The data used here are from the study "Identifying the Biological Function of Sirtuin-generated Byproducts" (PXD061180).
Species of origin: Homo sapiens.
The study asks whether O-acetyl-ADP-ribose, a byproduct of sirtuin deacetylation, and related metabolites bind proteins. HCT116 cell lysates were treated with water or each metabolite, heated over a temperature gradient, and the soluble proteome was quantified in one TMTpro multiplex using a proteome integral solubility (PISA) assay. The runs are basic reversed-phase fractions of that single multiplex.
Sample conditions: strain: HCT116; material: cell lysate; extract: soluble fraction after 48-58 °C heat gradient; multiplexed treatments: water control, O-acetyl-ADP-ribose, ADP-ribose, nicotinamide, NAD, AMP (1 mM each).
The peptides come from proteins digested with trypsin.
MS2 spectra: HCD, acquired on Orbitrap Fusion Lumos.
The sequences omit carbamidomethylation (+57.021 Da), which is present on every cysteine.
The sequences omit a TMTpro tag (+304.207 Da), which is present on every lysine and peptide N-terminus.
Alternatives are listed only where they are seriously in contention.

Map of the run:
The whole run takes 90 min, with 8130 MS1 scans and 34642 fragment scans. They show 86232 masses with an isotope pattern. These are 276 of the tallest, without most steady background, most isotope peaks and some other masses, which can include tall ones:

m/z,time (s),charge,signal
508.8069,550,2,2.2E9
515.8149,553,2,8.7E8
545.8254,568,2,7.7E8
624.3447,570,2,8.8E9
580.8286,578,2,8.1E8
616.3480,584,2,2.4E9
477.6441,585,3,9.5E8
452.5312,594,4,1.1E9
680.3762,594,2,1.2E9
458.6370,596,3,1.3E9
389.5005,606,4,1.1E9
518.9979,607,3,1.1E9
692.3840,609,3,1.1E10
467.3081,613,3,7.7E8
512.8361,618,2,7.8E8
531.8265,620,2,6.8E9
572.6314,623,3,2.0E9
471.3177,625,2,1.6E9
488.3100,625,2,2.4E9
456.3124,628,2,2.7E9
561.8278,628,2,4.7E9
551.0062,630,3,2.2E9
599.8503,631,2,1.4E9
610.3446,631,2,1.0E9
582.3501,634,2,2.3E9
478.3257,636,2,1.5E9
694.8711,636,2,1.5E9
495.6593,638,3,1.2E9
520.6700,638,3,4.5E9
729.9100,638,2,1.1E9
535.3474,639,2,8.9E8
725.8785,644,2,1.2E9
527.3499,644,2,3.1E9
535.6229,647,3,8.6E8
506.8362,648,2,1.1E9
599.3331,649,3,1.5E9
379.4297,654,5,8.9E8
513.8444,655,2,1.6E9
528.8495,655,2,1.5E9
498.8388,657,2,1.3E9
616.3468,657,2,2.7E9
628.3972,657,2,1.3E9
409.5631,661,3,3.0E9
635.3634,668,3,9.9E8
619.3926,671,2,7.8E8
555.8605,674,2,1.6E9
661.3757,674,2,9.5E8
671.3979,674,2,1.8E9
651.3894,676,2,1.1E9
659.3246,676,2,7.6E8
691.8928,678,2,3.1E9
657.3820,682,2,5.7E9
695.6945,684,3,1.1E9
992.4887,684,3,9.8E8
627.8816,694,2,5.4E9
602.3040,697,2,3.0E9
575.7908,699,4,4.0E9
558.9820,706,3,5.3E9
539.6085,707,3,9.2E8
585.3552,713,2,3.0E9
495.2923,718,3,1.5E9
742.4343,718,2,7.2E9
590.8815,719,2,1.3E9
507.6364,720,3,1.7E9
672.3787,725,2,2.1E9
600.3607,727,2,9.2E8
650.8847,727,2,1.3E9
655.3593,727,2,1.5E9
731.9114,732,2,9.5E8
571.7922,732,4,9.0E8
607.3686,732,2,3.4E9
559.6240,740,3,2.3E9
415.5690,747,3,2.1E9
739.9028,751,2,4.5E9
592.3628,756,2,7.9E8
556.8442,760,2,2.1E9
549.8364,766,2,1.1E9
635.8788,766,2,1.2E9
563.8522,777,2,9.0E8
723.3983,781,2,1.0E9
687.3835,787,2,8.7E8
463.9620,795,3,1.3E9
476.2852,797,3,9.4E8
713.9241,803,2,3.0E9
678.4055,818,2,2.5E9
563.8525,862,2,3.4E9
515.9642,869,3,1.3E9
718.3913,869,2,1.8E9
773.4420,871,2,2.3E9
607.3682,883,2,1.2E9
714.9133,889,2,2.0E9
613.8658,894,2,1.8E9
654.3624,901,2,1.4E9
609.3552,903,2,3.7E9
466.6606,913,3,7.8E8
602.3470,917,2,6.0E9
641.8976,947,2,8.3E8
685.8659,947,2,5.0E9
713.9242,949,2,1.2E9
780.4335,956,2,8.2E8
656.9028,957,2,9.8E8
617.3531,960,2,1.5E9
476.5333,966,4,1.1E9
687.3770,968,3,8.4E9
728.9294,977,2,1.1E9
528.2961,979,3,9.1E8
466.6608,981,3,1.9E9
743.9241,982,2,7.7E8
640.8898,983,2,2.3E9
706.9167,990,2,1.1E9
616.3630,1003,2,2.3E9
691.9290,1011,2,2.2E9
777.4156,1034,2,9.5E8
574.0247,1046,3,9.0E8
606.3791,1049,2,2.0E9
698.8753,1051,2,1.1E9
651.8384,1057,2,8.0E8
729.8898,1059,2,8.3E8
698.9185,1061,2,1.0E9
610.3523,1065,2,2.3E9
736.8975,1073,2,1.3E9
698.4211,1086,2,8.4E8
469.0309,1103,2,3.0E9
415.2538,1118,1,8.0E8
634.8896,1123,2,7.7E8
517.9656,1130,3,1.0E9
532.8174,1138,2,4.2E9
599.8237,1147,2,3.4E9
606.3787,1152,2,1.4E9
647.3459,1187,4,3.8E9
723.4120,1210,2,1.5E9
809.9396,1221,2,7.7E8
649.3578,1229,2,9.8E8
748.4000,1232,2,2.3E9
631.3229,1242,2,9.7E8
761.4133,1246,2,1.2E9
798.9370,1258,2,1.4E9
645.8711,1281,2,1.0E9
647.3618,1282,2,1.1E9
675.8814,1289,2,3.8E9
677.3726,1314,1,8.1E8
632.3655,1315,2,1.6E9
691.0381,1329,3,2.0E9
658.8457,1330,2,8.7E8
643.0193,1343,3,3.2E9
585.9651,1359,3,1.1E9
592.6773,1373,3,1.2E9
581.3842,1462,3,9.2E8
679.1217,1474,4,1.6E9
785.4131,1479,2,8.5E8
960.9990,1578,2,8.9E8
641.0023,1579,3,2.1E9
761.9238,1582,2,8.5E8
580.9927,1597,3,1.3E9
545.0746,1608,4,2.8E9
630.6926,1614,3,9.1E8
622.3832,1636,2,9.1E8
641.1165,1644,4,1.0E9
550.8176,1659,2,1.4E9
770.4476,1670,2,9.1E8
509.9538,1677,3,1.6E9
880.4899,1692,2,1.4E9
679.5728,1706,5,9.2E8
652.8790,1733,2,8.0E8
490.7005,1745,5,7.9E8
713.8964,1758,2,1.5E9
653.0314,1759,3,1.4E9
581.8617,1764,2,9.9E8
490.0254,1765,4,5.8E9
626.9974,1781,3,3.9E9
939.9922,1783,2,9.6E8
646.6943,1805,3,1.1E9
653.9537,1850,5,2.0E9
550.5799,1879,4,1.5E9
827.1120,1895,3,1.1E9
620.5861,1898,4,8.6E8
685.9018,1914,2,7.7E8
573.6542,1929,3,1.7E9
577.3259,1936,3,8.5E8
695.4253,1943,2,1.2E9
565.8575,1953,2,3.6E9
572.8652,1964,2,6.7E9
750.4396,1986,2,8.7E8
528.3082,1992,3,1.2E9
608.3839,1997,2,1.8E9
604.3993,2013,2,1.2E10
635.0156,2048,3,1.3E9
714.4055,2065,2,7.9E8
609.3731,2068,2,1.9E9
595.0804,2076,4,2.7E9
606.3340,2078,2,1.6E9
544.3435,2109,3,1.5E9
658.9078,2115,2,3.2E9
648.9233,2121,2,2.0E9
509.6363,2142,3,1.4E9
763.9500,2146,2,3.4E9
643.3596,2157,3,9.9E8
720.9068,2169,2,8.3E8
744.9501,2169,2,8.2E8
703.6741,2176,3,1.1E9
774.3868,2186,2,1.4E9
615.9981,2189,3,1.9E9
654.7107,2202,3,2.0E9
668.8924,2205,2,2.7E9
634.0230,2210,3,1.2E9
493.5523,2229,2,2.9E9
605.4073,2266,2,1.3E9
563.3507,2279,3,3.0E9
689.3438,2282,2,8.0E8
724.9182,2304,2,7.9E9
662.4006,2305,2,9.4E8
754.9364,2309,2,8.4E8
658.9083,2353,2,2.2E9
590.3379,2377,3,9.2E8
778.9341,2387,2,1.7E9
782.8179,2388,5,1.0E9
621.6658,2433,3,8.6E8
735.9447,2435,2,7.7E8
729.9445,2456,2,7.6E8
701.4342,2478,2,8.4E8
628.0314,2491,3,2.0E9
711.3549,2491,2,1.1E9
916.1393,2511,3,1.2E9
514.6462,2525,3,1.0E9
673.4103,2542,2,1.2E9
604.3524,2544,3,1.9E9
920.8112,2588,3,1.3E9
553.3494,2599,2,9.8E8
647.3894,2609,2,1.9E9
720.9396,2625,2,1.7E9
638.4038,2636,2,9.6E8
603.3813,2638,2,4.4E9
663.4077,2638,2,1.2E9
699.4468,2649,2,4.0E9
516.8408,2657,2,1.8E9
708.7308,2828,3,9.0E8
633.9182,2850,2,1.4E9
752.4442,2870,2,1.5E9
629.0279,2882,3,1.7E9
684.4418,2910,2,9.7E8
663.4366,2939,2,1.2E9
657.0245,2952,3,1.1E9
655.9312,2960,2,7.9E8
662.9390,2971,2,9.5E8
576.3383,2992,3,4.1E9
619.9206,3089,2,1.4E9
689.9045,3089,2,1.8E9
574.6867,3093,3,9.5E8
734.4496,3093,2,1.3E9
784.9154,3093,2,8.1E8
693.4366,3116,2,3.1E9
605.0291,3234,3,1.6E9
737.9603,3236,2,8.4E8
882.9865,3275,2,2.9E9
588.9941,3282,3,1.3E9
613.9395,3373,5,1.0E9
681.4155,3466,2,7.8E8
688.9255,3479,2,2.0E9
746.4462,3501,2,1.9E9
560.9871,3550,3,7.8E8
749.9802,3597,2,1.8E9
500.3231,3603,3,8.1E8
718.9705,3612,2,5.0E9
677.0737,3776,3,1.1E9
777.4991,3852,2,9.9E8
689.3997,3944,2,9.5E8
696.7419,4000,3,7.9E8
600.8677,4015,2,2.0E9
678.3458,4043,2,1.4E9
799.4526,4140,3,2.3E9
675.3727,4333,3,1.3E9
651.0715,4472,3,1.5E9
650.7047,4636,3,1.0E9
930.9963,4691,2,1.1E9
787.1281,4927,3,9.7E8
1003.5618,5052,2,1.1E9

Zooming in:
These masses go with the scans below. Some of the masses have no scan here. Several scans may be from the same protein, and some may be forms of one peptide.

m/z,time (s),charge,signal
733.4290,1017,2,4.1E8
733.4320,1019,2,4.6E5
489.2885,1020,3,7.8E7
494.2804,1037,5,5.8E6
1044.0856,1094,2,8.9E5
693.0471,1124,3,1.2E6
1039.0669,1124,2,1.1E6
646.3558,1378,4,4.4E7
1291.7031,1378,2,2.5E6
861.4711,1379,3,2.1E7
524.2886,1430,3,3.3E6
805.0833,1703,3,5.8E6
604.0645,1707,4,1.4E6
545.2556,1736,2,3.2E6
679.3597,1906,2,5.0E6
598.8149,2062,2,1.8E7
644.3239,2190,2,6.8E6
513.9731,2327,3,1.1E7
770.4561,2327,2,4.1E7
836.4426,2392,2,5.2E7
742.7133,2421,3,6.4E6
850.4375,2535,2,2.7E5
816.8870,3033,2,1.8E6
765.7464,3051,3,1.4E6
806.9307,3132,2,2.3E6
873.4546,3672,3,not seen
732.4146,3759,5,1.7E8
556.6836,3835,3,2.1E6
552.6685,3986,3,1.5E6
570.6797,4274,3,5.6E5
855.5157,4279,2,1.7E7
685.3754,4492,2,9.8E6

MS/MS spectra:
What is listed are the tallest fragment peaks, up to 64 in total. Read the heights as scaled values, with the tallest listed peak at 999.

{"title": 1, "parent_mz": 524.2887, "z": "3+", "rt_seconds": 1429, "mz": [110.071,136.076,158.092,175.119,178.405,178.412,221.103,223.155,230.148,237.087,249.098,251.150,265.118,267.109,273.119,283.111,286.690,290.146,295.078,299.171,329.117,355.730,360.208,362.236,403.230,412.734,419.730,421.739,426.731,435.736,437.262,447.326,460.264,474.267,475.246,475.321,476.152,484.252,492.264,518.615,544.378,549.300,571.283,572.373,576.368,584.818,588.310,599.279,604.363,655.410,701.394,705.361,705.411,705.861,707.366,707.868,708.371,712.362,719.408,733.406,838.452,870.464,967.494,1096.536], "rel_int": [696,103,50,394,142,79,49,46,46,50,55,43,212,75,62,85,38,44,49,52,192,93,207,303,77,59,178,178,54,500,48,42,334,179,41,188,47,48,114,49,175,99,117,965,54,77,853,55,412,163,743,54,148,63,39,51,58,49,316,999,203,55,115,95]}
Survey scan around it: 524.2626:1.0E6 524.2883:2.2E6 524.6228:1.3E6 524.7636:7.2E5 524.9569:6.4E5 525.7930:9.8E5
Annotation: Imm-H 110.071, y1-17 158.092, y1 175.119, int. HL-28 223.155, int. EH-18 249.098, int. HL 251.150, int. EH 267.109, y2-17 273.119, y2 290.146, int. LNA 299.171, b1 362.236, y3 403.230, y7^2 419.730, b5-18^2 426.731, b5^2 435.736, a2 447.326, y4 474.267, y8-18^2 475.246, b2 475.321, y8^2 484.252, parent-17^3 518.615, b7^2 549.300, y5-17 571.283, a3 576.368, b8^2 584.818, y5 588.310, b3 604.363, y6 701.394, a4 705.411, b4 733.406, y7 838.452, b5 870.464, y8 967.494, y9 1096.536
Possible sequences:
1. GLEEHLNALDR (confidence 99%)

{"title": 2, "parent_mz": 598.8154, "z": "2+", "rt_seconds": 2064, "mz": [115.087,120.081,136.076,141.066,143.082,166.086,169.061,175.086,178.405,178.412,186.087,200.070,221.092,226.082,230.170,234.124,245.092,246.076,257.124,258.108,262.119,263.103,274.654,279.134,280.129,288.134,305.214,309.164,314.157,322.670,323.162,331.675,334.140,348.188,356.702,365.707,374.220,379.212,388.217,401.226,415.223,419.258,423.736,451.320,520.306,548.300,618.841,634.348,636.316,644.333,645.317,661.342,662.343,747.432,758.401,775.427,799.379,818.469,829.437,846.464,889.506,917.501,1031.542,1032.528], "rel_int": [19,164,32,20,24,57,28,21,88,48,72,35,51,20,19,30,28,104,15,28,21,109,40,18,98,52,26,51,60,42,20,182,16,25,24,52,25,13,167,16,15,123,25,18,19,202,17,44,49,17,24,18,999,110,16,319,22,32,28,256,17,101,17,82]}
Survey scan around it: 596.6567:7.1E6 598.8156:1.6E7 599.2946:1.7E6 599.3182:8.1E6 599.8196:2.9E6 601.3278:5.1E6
Annotation: int. AA-28 115.087, Imm-F 120.081, int. AA 143.082, y1 166.086, int. AN 186.087, int. AAN 257.124, y2-18 262.119, y2-17 263.103, y2 280.129, whole tag 305.214, y3-17 334.140, b1 419.258, a2 520.306, b2 548.300, a3 634.348, b3-18 644.333, b3-17 645.317, b3 662.343, a4 747.432, b4-17 758.401, b4 775.427, a5 818.469, b5-17 829.437, b5 846.464, a6 889.506, b6 917.501, b7 1031.542
Possible sequences:
1. NENLAANF (confidence 99%)

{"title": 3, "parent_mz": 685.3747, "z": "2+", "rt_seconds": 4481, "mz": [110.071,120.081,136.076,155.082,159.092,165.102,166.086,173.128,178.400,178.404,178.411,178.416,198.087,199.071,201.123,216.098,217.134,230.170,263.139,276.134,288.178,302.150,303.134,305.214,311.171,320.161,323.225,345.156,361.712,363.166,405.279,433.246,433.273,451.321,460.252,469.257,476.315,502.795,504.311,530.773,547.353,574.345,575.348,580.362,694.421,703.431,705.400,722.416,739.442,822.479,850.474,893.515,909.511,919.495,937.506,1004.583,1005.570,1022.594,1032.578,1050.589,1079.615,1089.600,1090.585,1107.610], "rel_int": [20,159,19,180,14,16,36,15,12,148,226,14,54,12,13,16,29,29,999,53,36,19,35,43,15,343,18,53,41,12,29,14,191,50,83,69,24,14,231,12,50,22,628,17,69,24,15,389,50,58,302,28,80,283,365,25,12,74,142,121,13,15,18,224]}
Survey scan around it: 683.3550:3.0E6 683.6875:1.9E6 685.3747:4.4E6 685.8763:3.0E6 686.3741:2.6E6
Annotation: Imm-F 120.081, int. GP 155.082, y1 166.086, int. SL-28 173.128, int. QS-18 198.087, int. SL 201.123, int. QS 216.098, y2 263.139, int. FQ 276.134, y3-18 302.150, whole tag 305.214, y3 320.161, int. FQS-18 345.156, int. FQS 363.166, a1 405.279, y4 433.246, b1 433.273, a2 476.315, b2 504.311, a3 547.353, b3 575.348, a4 694.421, b4 722.416, a5 822.479, b5 850.474, a6 909.511, b6-18 919.495, b6 937.506, a7 1022.594, b7-18 1032.578, b7 1050.589, a8 1079.615, b8-18 1089.600, b8-17 1090.585, b8 1107.610
Possible sequences:
1. QAAFQSLGPF (confidence 99%)

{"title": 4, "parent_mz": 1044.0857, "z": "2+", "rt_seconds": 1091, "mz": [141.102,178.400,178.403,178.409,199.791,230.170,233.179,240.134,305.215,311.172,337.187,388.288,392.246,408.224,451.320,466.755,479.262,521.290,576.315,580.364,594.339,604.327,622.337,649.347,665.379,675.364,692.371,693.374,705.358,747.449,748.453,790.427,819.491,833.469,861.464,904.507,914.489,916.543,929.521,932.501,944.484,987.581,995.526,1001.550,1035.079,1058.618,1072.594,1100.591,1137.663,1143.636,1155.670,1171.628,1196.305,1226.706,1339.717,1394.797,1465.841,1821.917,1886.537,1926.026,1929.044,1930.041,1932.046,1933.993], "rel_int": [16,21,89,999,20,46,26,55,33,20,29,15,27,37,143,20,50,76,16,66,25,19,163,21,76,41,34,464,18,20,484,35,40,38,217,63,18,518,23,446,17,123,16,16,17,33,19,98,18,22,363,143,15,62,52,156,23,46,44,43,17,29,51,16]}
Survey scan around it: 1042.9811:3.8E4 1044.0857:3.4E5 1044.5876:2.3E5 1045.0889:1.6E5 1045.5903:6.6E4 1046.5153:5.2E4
Annotation: int. APA 240.134, whole tag 305.215, int. APAA 311.172, int. PAAP 337.187, b1 392.246, int. PAAPA 408.224, y1 451.320, int. PAAPAA 479.262, b2 521.290, y2 580.364, a3 594.339, b3-18 604.327, b3 622.337, a4 665.379, b4-18 675.364, b4 693.374, y4 748.453, b5 790.427, y5 819.491, a6 833.469, b6 861.464, a7 904.507, b7-18 914.489, y6 916.543, b7 932.501, y7 987.581, parent-18^2 1035.079, y8 1058.618, a9 1072.594, b9 1100.591, y9-18 1137.663, a10 1143.636, y9 1155.670, b10 1171.628, y10 1226.706, b12 1339.717, y12 1394.797, y13 1465.841
Possible sequences:
1. SETAPAAPAAPAPAEK (confidence 99%)

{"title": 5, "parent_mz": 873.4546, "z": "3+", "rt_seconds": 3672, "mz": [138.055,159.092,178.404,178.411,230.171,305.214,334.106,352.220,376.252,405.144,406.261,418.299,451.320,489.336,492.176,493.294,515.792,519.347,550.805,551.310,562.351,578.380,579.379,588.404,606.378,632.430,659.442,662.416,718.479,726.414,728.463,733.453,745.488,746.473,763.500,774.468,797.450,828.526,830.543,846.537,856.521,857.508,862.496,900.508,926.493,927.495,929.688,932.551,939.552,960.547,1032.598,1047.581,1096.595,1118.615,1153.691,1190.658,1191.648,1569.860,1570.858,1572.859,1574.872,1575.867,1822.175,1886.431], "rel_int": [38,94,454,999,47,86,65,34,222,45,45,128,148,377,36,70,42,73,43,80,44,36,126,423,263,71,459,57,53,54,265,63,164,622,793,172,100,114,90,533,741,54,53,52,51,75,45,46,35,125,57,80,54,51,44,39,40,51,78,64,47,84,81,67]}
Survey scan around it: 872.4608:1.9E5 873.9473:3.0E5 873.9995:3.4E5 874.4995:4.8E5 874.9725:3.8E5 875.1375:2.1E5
Annotation: Imm-W 159.092, whole tag 305.214, b1 406.261, y1 451.320, b2 493.294, y2-17 562.351, a3 578.380, y2 579.379, b3 606.378, y3-64 662.416, y3 726.414, y4-64 733.453, a5 746.473, b5 774.468, y4 797.450, y5-64 862.496, y5 926.493, a6 932.551, b6 960.547, y7-64 1032.598, b7 1047.581, y7 1096.595, b8 1118.615
Possible sequences:
1. TSLPAWSAAM[Oxidation]DAGLEAM[Oxidation]QK (confidence 99%)

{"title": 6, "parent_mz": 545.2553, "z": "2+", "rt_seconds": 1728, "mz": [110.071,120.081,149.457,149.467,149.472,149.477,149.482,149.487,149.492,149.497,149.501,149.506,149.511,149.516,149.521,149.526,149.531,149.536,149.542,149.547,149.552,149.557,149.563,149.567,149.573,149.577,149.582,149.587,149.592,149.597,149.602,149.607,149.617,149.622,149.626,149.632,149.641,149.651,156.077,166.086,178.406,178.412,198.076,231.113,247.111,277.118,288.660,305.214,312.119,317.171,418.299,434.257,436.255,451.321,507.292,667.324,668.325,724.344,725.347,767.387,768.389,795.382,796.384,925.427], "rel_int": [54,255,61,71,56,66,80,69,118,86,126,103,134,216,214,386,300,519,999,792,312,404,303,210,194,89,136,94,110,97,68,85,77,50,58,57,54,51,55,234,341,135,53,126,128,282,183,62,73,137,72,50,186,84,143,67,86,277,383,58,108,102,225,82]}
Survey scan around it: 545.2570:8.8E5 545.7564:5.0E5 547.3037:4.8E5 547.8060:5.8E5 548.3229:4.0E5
Annotation: Imm-F 120.081, y1 166.086, y2-18 277.118, whole tag 305.214, b1 436.255, b2 507.292, b3 667.324, b4 724.344, a5 767.387, b5 795.382
Possible sequences:
1. MACGAEF (confidence 75%)
2. something unlisted (confidence 25%)

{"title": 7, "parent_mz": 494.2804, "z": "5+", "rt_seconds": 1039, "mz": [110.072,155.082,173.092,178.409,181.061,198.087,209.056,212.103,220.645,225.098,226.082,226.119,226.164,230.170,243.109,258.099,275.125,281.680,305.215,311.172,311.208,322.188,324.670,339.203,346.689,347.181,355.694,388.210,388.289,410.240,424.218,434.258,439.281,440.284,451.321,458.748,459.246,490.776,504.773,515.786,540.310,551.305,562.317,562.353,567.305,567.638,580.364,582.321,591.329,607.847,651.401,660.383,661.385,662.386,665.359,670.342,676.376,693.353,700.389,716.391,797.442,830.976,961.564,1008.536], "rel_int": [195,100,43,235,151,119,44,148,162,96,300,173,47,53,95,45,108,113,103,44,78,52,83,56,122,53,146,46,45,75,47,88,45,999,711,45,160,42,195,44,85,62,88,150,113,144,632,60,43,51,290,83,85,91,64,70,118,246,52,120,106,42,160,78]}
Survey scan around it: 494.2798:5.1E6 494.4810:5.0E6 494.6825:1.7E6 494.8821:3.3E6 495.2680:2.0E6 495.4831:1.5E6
Annotation: Imm-H 110.072, int. PGA 226.119, y1^2 226.164, y2-18^2 281.680, whole tag 305.215, int. PNV 311.172, int. AIH 322.188, int. PGAI 339.203, int. IHH 388.210, int. PGAIA 410.240, y1 451.321, int. AIHH 459.246, y2-18 562.353, y2 580.364, y3 651.401, b10-18^2 676.376, b3-17 693.353, y13^2 830.976, y6 961.564
Possible sequences:
1. QNYPGAIAIHHPNVAEK (confidence 85%)
2. something unlisted (confidence 15%)

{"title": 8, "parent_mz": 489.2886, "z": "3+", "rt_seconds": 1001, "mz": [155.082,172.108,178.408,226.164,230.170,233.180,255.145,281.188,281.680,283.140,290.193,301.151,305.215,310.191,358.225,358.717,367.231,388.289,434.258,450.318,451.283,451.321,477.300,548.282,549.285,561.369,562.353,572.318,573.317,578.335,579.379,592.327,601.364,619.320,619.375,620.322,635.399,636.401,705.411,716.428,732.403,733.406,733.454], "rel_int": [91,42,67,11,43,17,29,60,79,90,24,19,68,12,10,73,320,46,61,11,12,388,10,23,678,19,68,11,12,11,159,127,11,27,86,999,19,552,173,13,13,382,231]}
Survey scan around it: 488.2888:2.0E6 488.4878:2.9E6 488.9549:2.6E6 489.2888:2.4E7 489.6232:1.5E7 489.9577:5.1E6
Annotation: int. PG 155.082, y1^2 226.164, y2-17^2 281.680, int. PGQ 283.140, y2^2 290.193, whole tag 305.215, y3-17^2 310.191, y4-17^2 358.717, y4^2 367.231, b1 434.258, y1 451.321, b2 549.285, y2-18 561.369, y2-17 562.353, y2 579.379, a3 592.327, y3-17 619.375, b3 620.322, y3 636.401, a4 705.411, y4-17 716.428, b4 733.406, y4 733.454
Possible sequences:
1. EDALPGQK (confidence 99%)

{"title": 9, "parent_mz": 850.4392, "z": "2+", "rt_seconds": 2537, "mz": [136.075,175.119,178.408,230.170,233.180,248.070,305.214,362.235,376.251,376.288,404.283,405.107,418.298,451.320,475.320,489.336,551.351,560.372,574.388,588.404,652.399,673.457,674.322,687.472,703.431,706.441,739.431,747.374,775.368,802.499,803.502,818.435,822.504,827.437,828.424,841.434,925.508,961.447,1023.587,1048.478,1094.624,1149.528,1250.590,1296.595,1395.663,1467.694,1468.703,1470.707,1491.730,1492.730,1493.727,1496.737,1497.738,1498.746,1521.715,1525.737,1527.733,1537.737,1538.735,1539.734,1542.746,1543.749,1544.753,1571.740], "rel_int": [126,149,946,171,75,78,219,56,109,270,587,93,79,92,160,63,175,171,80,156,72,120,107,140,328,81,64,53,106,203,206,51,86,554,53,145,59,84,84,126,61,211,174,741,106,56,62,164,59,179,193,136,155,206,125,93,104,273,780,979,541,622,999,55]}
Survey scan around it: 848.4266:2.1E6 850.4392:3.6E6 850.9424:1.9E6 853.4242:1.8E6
Annotation: y1 175.119, whole tag 305.214, a1 376.288, b1 404.283, b2 551.351, b3 652.399, y8 674.322, b4 739.431, y9 775.368, parent-18^2 841.434, b5 925.508, y10 961.447, y11 1048.478, y12 1149.528, y13 1296.595
Possible sequences:
1. VFTSWTGGGAAAS[Formyl]R (confidence 80%)
2. something unlisted (confidence 20%)

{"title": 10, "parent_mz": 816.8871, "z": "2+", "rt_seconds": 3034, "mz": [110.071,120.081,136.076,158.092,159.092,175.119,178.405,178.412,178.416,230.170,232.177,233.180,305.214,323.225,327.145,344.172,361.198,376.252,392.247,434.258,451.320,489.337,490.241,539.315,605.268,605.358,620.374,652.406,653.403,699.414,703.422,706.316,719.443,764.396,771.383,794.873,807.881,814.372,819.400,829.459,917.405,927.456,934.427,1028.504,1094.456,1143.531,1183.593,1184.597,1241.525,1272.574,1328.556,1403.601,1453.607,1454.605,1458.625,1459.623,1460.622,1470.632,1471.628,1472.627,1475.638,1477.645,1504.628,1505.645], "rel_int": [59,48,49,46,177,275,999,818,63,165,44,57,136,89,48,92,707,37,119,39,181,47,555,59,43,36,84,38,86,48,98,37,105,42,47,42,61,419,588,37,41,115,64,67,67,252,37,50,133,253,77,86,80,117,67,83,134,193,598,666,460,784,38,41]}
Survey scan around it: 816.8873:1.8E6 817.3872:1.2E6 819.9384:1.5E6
Annotation: Imm-F 120.081, y1-17 158.092, Imm-W 159.092, y1 175.119, whole tag 305.214, y2-17 344.172, y2 361.198, b1 392.247, y3 490.241, b2 539.315, y4 605.268, y5 706.316, parent-18^2 807.881, b4 814.372, y6 819.400, y7-17 917.405, b5 927.456, y7 934.427, b6 1028.504, y8 1094.456, b7 1143.531, y9 1241.525, b8 1272.574
Possible sequences:
1. SFCDLTDEWR (confidence 99%)

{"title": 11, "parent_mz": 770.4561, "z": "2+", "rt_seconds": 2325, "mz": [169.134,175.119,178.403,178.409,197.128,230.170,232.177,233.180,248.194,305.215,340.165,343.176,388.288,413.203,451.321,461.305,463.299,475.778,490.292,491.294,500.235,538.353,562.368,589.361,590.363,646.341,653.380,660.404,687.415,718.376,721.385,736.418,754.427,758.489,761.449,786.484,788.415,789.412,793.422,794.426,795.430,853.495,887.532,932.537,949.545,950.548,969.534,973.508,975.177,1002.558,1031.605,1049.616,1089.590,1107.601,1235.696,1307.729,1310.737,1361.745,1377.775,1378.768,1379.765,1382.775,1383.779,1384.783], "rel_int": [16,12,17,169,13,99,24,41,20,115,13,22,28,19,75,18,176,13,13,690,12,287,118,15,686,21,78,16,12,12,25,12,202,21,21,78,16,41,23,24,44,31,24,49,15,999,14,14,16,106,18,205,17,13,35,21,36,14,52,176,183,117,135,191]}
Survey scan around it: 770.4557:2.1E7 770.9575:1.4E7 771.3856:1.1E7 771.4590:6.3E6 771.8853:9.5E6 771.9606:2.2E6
Annotation: int. VP-28 169.134, int. VP 197.128, whole tag 305.215, int. PVTD 413.203, y1 451.321, a1 463.299, y6^2 475.778, b1 491.294, int. PVTDS 500.235, y2 538.353, a2 562.368, b2 590.363, y3 653.380, b3 687.415, y4-18 736.418, y4 754.427, a4 758.489, parent-18^2 761.449, b4 786.484, y5 853.495, b5 887.532, y6-18 932.537, y6 950.548, b6 1002.558, y7-18 1031.605, y7 1049.616, b7 1089.590
Possible sequences:
1. WVPVTDSK (confidence 99%)

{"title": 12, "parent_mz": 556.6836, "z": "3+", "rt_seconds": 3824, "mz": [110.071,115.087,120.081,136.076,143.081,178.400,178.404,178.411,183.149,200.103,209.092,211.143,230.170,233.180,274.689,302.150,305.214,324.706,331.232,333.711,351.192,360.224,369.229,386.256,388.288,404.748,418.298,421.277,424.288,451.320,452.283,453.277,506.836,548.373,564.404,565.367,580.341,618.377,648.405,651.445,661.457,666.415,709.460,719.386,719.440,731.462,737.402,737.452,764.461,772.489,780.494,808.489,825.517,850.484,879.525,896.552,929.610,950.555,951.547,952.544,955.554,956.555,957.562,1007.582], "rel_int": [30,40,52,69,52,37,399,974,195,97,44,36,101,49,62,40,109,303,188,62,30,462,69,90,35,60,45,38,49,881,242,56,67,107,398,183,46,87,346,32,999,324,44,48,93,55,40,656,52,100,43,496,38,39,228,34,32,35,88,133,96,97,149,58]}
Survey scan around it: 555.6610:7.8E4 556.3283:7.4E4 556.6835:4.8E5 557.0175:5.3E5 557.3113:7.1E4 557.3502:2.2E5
Annotation: int. AA-28 115.087, Imm-F 120.081, int. AA 143.081, int. PL-28 183.149, int. AQ 200.103, int. PL 211.143, whole tag 305.214, y3^2 331.232, a1 424.288, y1 451.320, b1 452.283, y2 564.404, b2 565.367, b3-18 648.405, y3 661.457, b3 666.415, a4 709.460, b4-18 719.440, b4 737.452, y4-17 772.489, a5 780.494, b5 808.489, b6 879.525, b7 1007.582
Possible sequences:
1. FLTAAAQPLK (confidence 99%)

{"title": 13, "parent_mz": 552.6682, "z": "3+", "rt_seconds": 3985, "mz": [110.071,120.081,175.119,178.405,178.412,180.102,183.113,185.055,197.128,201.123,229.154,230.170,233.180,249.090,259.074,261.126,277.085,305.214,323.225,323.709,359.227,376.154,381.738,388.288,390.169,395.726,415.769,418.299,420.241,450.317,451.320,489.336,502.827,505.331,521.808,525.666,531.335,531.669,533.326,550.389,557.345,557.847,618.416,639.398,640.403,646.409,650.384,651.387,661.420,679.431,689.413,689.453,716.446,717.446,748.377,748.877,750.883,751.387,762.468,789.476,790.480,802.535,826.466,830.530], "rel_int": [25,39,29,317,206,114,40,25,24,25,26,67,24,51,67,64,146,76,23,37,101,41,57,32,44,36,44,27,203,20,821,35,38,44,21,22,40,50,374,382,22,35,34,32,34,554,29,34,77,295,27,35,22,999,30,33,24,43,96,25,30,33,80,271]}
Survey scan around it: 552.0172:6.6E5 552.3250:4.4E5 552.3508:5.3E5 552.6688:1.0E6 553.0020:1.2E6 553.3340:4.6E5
Annotation: int. M[Oxidation]E-28 249.090, int. M[Oxidation]E-18 259.074, int. LM[Oxidation] 261.126, int. M[Oxidation]E 277.085, whole tag 305.214, int. M[Oxidation]EV 376.154, int. LM[Oxidation]E 390.169, b1 420.241, y1 451.320, a2 505.331, parent-64^3 531.335, parent-64^3 isotope 531.669, b2 533.326, y2 550.389, a3 618.416, b3 646.409, y3-18 661.420, y3 679.431, a4 689.453, b4 717.446, y4-64 762.468, a5 802.535, y4 826.466, b5 830.530
Possible sequences:
1. DILALM[Oxidation]EVK (confidence 99%)

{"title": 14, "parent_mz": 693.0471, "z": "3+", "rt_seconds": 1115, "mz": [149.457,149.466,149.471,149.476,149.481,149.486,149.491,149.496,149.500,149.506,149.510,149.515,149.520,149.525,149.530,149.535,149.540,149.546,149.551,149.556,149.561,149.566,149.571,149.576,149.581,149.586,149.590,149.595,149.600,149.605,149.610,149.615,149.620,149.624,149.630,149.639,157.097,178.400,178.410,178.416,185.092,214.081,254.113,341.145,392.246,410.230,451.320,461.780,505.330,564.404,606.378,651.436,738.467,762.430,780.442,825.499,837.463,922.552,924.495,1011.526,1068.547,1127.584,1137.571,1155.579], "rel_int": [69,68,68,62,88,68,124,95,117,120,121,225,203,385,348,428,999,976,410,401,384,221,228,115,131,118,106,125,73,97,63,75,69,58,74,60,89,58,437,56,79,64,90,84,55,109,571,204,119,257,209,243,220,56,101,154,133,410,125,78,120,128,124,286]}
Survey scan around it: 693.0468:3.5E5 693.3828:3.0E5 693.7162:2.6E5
Annotation: b1 392.246, y1 451.320, y6^2 461.780, b2 505.330, y2 564.404, b3 606.378, y3 651.436, y4 738.467, b5-18 762.430, b5 780.442, y5 825.499, b6 837.463, y6 922.552, b7 924.495, b8 1011.526, b9 1068.547, a10 1127.584, b10-18 1137.571, b10 1155.579
Possible sequences:
1. SLTSSGSSGSPSSSIK (confidence 99%)

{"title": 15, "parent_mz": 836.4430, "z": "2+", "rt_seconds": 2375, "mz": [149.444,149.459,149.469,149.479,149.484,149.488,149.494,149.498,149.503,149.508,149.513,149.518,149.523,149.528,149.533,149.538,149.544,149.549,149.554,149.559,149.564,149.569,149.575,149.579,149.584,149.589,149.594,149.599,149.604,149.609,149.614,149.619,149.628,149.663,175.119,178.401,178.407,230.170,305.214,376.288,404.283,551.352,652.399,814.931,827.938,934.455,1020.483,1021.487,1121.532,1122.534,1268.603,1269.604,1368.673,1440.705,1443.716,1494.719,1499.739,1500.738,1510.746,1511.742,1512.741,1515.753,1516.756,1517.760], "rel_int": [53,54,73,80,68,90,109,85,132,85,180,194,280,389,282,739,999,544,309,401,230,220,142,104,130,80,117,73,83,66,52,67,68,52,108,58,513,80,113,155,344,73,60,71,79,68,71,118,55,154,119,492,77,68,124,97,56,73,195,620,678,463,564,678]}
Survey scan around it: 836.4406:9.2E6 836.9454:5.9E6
Annotation: y1 175.119, whole tag 305.214, a1 376.288, b1 404.283, b2 551.352, b3 652.399, y11 1020.483, y12 1121.532, y13 1268.603
Possible sequences:
1. VFTSWTGGGAAASR (confidence 90%)

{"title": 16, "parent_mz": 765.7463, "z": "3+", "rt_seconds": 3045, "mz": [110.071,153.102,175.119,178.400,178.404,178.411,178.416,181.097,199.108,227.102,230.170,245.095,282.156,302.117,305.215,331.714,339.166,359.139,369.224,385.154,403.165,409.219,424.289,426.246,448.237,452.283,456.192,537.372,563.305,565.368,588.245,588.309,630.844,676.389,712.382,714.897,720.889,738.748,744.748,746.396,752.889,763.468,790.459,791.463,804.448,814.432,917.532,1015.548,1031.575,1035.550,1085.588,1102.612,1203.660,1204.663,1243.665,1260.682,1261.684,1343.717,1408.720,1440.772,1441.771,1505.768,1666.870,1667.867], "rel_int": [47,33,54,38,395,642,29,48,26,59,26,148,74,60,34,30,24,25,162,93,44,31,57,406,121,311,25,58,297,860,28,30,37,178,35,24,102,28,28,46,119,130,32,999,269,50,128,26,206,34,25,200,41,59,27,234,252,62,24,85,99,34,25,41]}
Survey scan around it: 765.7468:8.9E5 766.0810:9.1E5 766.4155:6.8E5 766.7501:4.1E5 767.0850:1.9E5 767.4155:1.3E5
Annotation: Imm-H 110.071, y1 175.119, int. PE-28 199.108, int. PE 227.102, int. PM[Oxidation] 245.095, y5^2 282.156, int. PM[Oxidation]G 302.117, whole tag 305.215, y3 369.224, int. PM[Oxidation]GT 403.165, y4-17 409.219, a1 424.289, y4 426.246, b1 452.283, a2 537.372, y5 563.305, b2 565.368, int. PM[Oxidation]GTAN 588.245, y12^2 630.844, y6 676.389, y14-64^2 720.889, y14^2 752.889, a4 763.468, b4 791.463, y7 804.448, y8 917.532, y9 1031.575, b6 1035.550, y10-17 1085.588, y10 1102.612, y11 1203.660, y11 isotope 1204.663, y12-17 1243.665, y12 1260.682, y12 isotope 1261.684, y13-64 1343.717, y14-64 1440.772, y14-64 isotope 1441.771, y16-64 1666.870, y16-64 isotope 1667.867
Possible sequences:
1. FLPEPM[Oxidation]GTANIQLHGPPR (confidence 95%)

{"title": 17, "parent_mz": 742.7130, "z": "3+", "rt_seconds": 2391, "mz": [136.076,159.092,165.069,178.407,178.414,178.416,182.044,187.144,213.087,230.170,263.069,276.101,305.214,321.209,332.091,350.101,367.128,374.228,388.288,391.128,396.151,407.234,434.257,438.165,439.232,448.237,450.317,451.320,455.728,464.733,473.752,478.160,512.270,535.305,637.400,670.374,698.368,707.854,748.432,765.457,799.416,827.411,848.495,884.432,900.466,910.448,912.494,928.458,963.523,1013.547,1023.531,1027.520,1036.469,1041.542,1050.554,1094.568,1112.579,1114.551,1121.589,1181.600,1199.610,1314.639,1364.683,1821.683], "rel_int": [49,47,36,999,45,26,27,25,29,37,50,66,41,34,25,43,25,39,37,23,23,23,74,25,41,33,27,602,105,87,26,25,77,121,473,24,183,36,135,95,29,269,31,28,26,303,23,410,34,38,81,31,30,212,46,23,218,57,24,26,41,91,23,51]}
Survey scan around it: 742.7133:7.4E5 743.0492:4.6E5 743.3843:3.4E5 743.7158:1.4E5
Annotation: Imm-Y 136.076, Imm-W 159.092, int. DM[Oxidation] 263.069, int. M[Oxidation]Q 276.101, whole tag 305.214, int. SDM[Oxidation]-18 332.091, int. SDM[Oxidation] 350.101, int. DM[Oxidation]Q 391.128, b1 434.257, y4-17^2 448.237, y1 451.320, int. SDM[Oxidation]Q 478.160, b2 535.305, y2 637.400, a3 670.374, b3 698.368, y3-17 748.432, y3 765.457, a4 799.416, b4 827.411, y4-64 848.495, a5 900.466, b5-18 910.448, y4 912.494, b5 928.458, y5-64 963.523, a6 1013.547, b6-18 1023.531, y5 1027.520, b6 1041.542, y6-64 1050.554, b7-18 1094.568, b7 1112.579, y6 1114.551, y7-64 1121.589, b8-18 1181.600, b8 1199.610, b9 1314.639
Possible sequences:
1. ETYETLASDM[Oxidation]QWK (confidence 99%)

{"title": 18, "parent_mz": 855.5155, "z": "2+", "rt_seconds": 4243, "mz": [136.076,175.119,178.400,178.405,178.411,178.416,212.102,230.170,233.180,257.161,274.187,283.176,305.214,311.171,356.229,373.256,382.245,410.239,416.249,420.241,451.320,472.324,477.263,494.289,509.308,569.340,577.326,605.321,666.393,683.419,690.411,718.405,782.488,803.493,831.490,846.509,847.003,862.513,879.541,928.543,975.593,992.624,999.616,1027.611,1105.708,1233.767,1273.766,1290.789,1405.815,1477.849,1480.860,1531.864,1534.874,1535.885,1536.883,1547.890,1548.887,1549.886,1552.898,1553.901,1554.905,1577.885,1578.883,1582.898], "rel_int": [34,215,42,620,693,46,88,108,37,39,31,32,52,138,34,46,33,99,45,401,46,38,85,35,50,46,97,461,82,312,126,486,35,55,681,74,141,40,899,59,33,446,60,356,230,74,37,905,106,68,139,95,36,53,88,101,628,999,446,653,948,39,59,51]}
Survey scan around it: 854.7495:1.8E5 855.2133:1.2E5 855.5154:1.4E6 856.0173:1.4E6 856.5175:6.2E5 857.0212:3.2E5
Annotation: y1 175.119, int. PN 212.102, y2-17 257.161, y2 274.187, whole tag 305.214, int. VPN 311.171, y3-17 356.229, y3 373.256, int. VPNV 410.239, b1 420.241, y4 472.324, b2 477.263, int. PNVVV 509.308, y5-17 569.340, a3 577.326, b3 605.321, y6-17 666.393, y6 683.419, a4 690.411, b4 718.405, y7 782.488, a5 803.493, b5 831.490, parent-18^2 846.509, parent-17^2 847.003, y8-17 862.513, y8 879.541, b6 928.543, y9-17 975.593, y9 992.624, a7 999.616, b7 1027.611, y10 1105.708, y11 1233.767, y12-17 1273.766, y12 1290.789
Possible sequences:
1. DGQILPVPNVVVR (confidence 99%)

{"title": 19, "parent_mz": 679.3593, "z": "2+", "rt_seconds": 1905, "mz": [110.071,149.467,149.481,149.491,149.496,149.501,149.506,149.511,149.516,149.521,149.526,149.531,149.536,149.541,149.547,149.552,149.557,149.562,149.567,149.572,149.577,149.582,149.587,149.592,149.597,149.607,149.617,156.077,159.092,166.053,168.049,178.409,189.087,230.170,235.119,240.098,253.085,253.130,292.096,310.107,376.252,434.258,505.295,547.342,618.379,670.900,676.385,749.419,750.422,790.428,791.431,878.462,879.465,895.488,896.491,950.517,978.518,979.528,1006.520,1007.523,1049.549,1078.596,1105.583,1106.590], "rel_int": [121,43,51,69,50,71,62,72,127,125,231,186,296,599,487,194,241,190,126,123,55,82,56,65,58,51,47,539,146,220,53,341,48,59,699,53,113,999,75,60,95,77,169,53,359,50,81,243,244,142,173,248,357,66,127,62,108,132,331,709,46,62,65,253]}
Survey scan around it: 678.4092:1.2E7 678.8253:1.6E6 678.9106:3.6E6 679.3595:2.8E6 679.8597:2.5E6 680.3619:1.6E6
Annotation: Imm-H 110.071, y1 156.077, y2-18 235.119, y2 253.130, b1 376.252, b2 505.295, b3 618.379, b4 749.419, b5 878.462, b6 1006.520, b7 1105.583
Possible sequences:
1. AELMEQVPH (confidence 99%)

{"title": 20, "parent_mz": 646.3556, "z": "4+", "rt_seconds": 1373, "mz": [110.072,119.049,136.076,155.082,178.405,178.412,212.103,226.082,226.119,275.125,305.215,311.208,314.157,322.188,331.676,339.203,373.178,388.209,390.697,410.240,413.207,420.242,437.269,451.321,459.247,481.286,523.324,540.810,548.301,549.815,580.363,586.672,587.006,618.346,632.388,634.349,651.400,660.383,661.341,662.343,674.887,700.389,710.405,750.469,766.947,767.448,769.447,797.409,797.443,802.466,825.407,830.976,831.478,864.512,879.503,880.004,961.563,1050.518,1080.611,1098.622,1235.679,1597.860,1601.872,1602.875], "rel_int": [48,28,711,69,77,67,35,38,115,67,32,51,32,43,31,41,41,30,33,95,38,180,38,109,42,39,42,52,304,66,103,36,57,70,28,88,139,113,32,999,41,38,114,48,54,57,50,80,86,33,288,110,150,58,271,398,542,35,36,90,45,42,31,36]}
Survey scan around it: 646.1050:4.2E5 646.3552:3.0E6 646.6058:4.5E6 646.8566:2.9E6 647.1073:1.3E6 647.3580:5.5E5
Relative to scan 7, this peptide measures about 115.03 Da heavier. Shared peaks include scan 7's y1, y2, y3, y6 and y13^2.
Annotation: Imm-H 110.072, Imm-Y 136.076, int. PG 155.082, int. PN 212.103, int. PGA 226.119, int. HH 275.125, whole tag 305.215, int. AIH 322.188, int. PGAI 339.203, int. IHH 388.209, int. PGAIA 410.240, b1 420.242, y1 451.321, int. AIHH 459.247, y6^2 481.286, int. PGAIAI 523.324, y7-18^2 540.810, b2 548.301, y7^2 549.815, y2 580.363, y14^3 586.672, y14^3 isotope 587.006, y8^2 618.346, a3 634.349, y3 651.400, b3 662.343, y9^2 674.887, y10^2 710.405, y4 750.469, y11^2 766.947, y11^2 isotope 767.448, a4 797.409, y12^2 802.466, b4 825.407, y13^2 830.976, y13^2 isotope 831.478, y5 864.512, y14^2 879.503, y14^2 isotope 880.004, y6 961.563, b7 1050.518, y7-18 1080.611, y7 1098.622, y8 1235.679
Possible sequences:
1. DQNYPGAIAIHHPNVAEK (confidence 99%)

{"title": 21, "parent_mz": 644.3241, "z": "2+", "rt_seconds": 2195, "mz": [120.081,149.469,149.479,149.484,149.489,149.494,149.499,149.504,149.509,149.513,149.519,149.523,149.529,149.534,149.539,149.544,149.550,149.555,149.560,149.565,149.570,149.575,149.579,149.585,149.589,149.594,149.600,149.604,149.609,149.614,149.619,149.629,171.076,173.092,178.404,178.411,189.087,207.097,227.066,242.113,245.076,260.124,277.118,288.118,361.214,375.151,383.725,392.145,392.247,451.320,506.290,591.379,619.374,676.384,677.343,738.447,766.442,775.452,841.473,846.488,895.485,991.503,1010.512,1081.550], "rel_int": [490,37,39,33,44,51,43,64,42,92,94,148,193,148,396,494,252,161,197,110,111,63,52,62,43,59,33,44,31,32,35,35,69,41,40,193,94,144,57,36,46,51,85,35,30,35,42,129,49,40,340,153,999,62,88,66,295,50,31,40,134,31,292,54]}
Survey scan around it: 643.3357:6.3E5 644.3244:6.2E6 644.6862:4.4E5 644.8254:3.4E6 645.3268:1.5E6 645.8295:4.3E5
Annotation: Imm-F 120.081, int. AT 173.092, y2-18 189.087, y2 207.097, int. ED-18 227.066, int. ED 245.076, y3-18 260.124, int. FE 277.118, int. DAT 288.118, y4-18 375.151, int. FED 392.145, b1 392.247, b2 506.290, a3 591.379, b3 619.374, a4 738.447, b4 766.442, b5 895.485, b6 1010.512, b7 1081.550
Possible sequences:
1. SNLFEDATS (confidence 99%)

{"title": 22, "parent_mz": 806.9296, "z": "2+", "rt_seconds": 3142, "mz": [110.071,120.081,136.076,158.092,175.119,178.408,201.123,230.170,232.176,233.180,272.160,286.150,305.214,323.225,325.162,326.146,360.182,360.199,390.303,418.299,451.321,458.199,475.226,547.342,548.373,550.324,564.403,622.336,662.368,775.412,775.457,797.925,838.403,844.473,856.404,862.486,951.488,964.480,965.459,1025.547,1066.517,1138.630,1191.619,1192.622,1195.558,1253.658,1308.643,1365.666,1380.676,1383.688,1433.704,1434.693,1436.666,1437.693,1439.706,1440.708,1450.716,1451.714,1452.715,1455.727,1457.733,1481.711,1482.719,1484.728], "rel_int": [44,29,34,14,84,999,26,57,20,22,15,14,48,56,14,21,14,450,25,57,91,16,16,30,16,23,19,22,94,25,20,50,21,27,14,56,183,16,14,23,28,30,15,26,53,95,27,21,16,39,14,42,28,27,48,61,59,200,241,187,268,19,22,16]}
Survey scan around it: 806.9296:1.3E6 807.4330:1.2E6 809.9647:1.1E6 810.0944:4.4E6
Annotation: Imm-Y 136.076, y1-17 158.092, y1 175.119, y2-17 286.150, whole tag 305.214, y3 360.199, a1 390.303, b1 418.299, y4-17 458.199, y4 475.226, b2 547.342, b3 662.368, b4 775.457, parent-18^2 797.925, y7 838.403, b5-18 844.473, b5 862.486, y8 951.488, b6 1025.547, y9 1066.517, b7 1138.630, y10 1195.558, b8 1253.658
Possible sequences:
1. LEDLSYLDGQR (confidence 99%)

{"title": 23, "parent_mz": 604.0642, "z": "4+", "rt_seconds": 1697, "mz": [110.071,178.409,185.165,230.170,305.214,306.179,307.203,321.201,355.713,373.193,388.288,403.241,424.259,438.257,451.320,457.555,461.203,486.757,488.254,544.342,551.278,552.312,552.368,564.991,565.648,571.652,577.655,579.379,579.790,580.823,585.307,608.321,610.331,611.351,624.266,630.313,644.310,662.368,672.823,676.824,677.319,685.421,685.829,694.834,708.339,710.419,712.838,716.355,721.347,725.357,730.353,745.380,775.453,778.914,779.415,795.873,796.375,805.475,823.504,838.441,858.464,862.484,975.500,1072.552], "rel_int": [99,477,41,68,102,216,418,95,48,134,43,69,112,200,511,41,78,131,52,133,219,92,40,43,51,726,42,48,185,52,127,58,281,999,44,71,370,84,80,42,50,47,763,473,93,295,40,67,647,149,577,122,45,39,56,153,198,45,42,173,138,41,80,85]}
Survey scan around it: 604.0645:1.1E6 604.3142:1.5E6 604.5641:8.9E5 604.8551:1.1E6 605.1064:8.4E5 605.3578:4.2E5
Annotation: Imm-H 110.071, whole tag 305.214, y2^2 306.179, y3^2 355.713, b4^2 373.193, y1 451.320, b6^2 486.757, b7^2 551.278, b8^2 579.790, b3 608.321, y2 611.351, b9^2 644.310, b10-18^2 685.829, b10^2 694.834, y3 710.419, b11-18^2 721.347, b11^2 730.353, b4 745.380, b12^2 795.873, b12^2 isotope 796.375, y4 823.504, b5 858.464
Possible sequences:
1. SSEHINEGETAMLVCK (confidence 99%)

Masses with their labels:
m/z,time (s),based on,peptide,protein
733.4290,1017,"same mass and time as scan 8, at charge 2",EDALPGQK,BSG
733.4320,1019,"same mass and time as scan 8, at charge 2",EDALPGQK,BSG
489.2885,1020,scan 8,EDALPGQK,BSG
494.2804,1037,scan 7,QNYPGAIAIHHPNVAEK,"Protease 1 (P15636) of Achromobacter lyticus, a contaminant"
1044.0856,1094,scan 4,SETAPAAPAAPAPAEK,H1-4
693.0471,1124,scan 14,SLTSSGSSGSPSSSIK,TANC1
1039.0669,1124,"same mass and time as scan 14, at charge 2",SLTSSGSSGSPSSSIK,TANC1
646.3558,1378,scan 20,DQNYPGAIAIHHPNVAEK,"Protease 1 (P15636) of Achromobacter lyticus, a contaminant"
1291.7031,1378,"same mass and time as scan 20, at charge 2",DQNYPGAIAIHHPNVAEK,"Protease 1 (P15636) of Achromobacter lyticus, a contaminant"
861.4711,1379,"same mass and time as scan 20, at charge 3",DQNYPGAIAIHHPNVAEK,"Protease 1 (P15636) of Achromobacter lyticus, a contaminant"
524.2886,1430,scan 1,GLEEHLNALDR,TKFC
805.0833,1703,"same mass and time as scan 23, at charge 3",SSEHINEGETAMLVCK,BSG
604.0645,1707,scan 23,SSEHINEGETAMLVCK,BSG
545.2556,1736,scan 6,MACGAEF (uncertain),"RCC2, if the peptide is right"
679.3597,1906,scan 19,AELMEQVPH,PPP4R1
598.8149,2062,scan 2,NENLAANF,RAD23B (or a close relative)
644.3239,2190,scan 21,SNLFEDATS,RAD23B
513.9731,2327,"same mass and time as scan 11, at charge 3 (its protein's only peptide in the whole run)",WVPVTDSK,BCL7B (rests on one peptide)
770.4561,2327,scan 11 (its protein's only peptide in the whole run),WVPVTDSK,BCL7B (rests on one peptide)
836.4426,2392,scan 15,VFTSWTGGGAAASR,"Protease 1 (P15636) of Achromobacter lyticus, a contaminant"
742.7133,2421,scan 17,ETYETLASDM[Oxidation]QWK,PPP4R1
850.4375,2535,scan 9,VFTSWTGGGAAAS[Formyl]R (uncertain),"Protease 1 (P15636) of Achromobacter lyticus, a contaminant, if the peptide is right"
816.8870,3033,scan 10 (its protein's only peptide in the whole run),SFCDLTDEWR,IFNAR2 (rests on one peptide)
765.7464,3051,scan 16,FLPEPM[Oxidation]GTANIQLHGPPR,BSG
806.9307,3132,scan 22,LEDLSYLDGQR,TANC1
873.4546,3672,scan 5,TSLPAWSAAM[Oxidation]DAGLEAM[Oxidation]QK,TKFC
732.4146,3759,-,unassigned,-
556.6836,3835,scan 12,FLTAAAQPLK,TKFC
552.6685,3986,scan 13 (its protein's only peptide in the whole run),DILALM[Oxidation]EVK,THAP11 (rests on one peptide)
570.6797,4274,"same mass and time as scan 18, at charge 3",DGQILPVPNVVVR,RCC2
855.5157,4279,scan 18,DGQILPVPNVVVR,RCC2
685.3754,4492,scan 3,QAAFQSLGPF,PPP4R1 (or a close relative)

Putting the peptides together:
- Scans 1, 5 and 12: 3 peptides of Triokinase/FMN cyclase (TKFC, Q3LXA3). These scans cover residues 387-397, 454-463 and 466-484 of its 575 residues.
- Scans 2 and 21: 2 peptides of UV excision repair protein RAD23 homolog B (RAD23B, P54727). These scans cover residues 174-182 and 393-400 of its 409 residues. 1 of the peptides could also come from a close relative.
- Scans 3, 17 and 19: 3 peptides of Serine/threonine-protein phosphatase 4 regulatory subunit 1 (PPP4R1, Q8TF05). These scans cover residues 104-112, 309-318 and 666-678 of its 950 residues. 1 of the peptides could also come from a close relative.
- Scans 7, 15 and 20: 3 peptides of Protease 1 (P15636, Achromobacter lyticus), a common contaminant. These scans cover residues 343-360 and 435-448 of its 653 residues. Scan 9 may belong here too.
- Scans 8, 16 and 23: 3 peptides of Basigin (BSG, P35613). These scans cover residues 180-187, 205-222 and 228-243 of its 385 residues.
- Scans 14 and 22: 2 peptides of Protein TANC1 (TANC1, Q9C0D5). These scans cover residues 322-332 and 1659-1674 of its 1861 residues.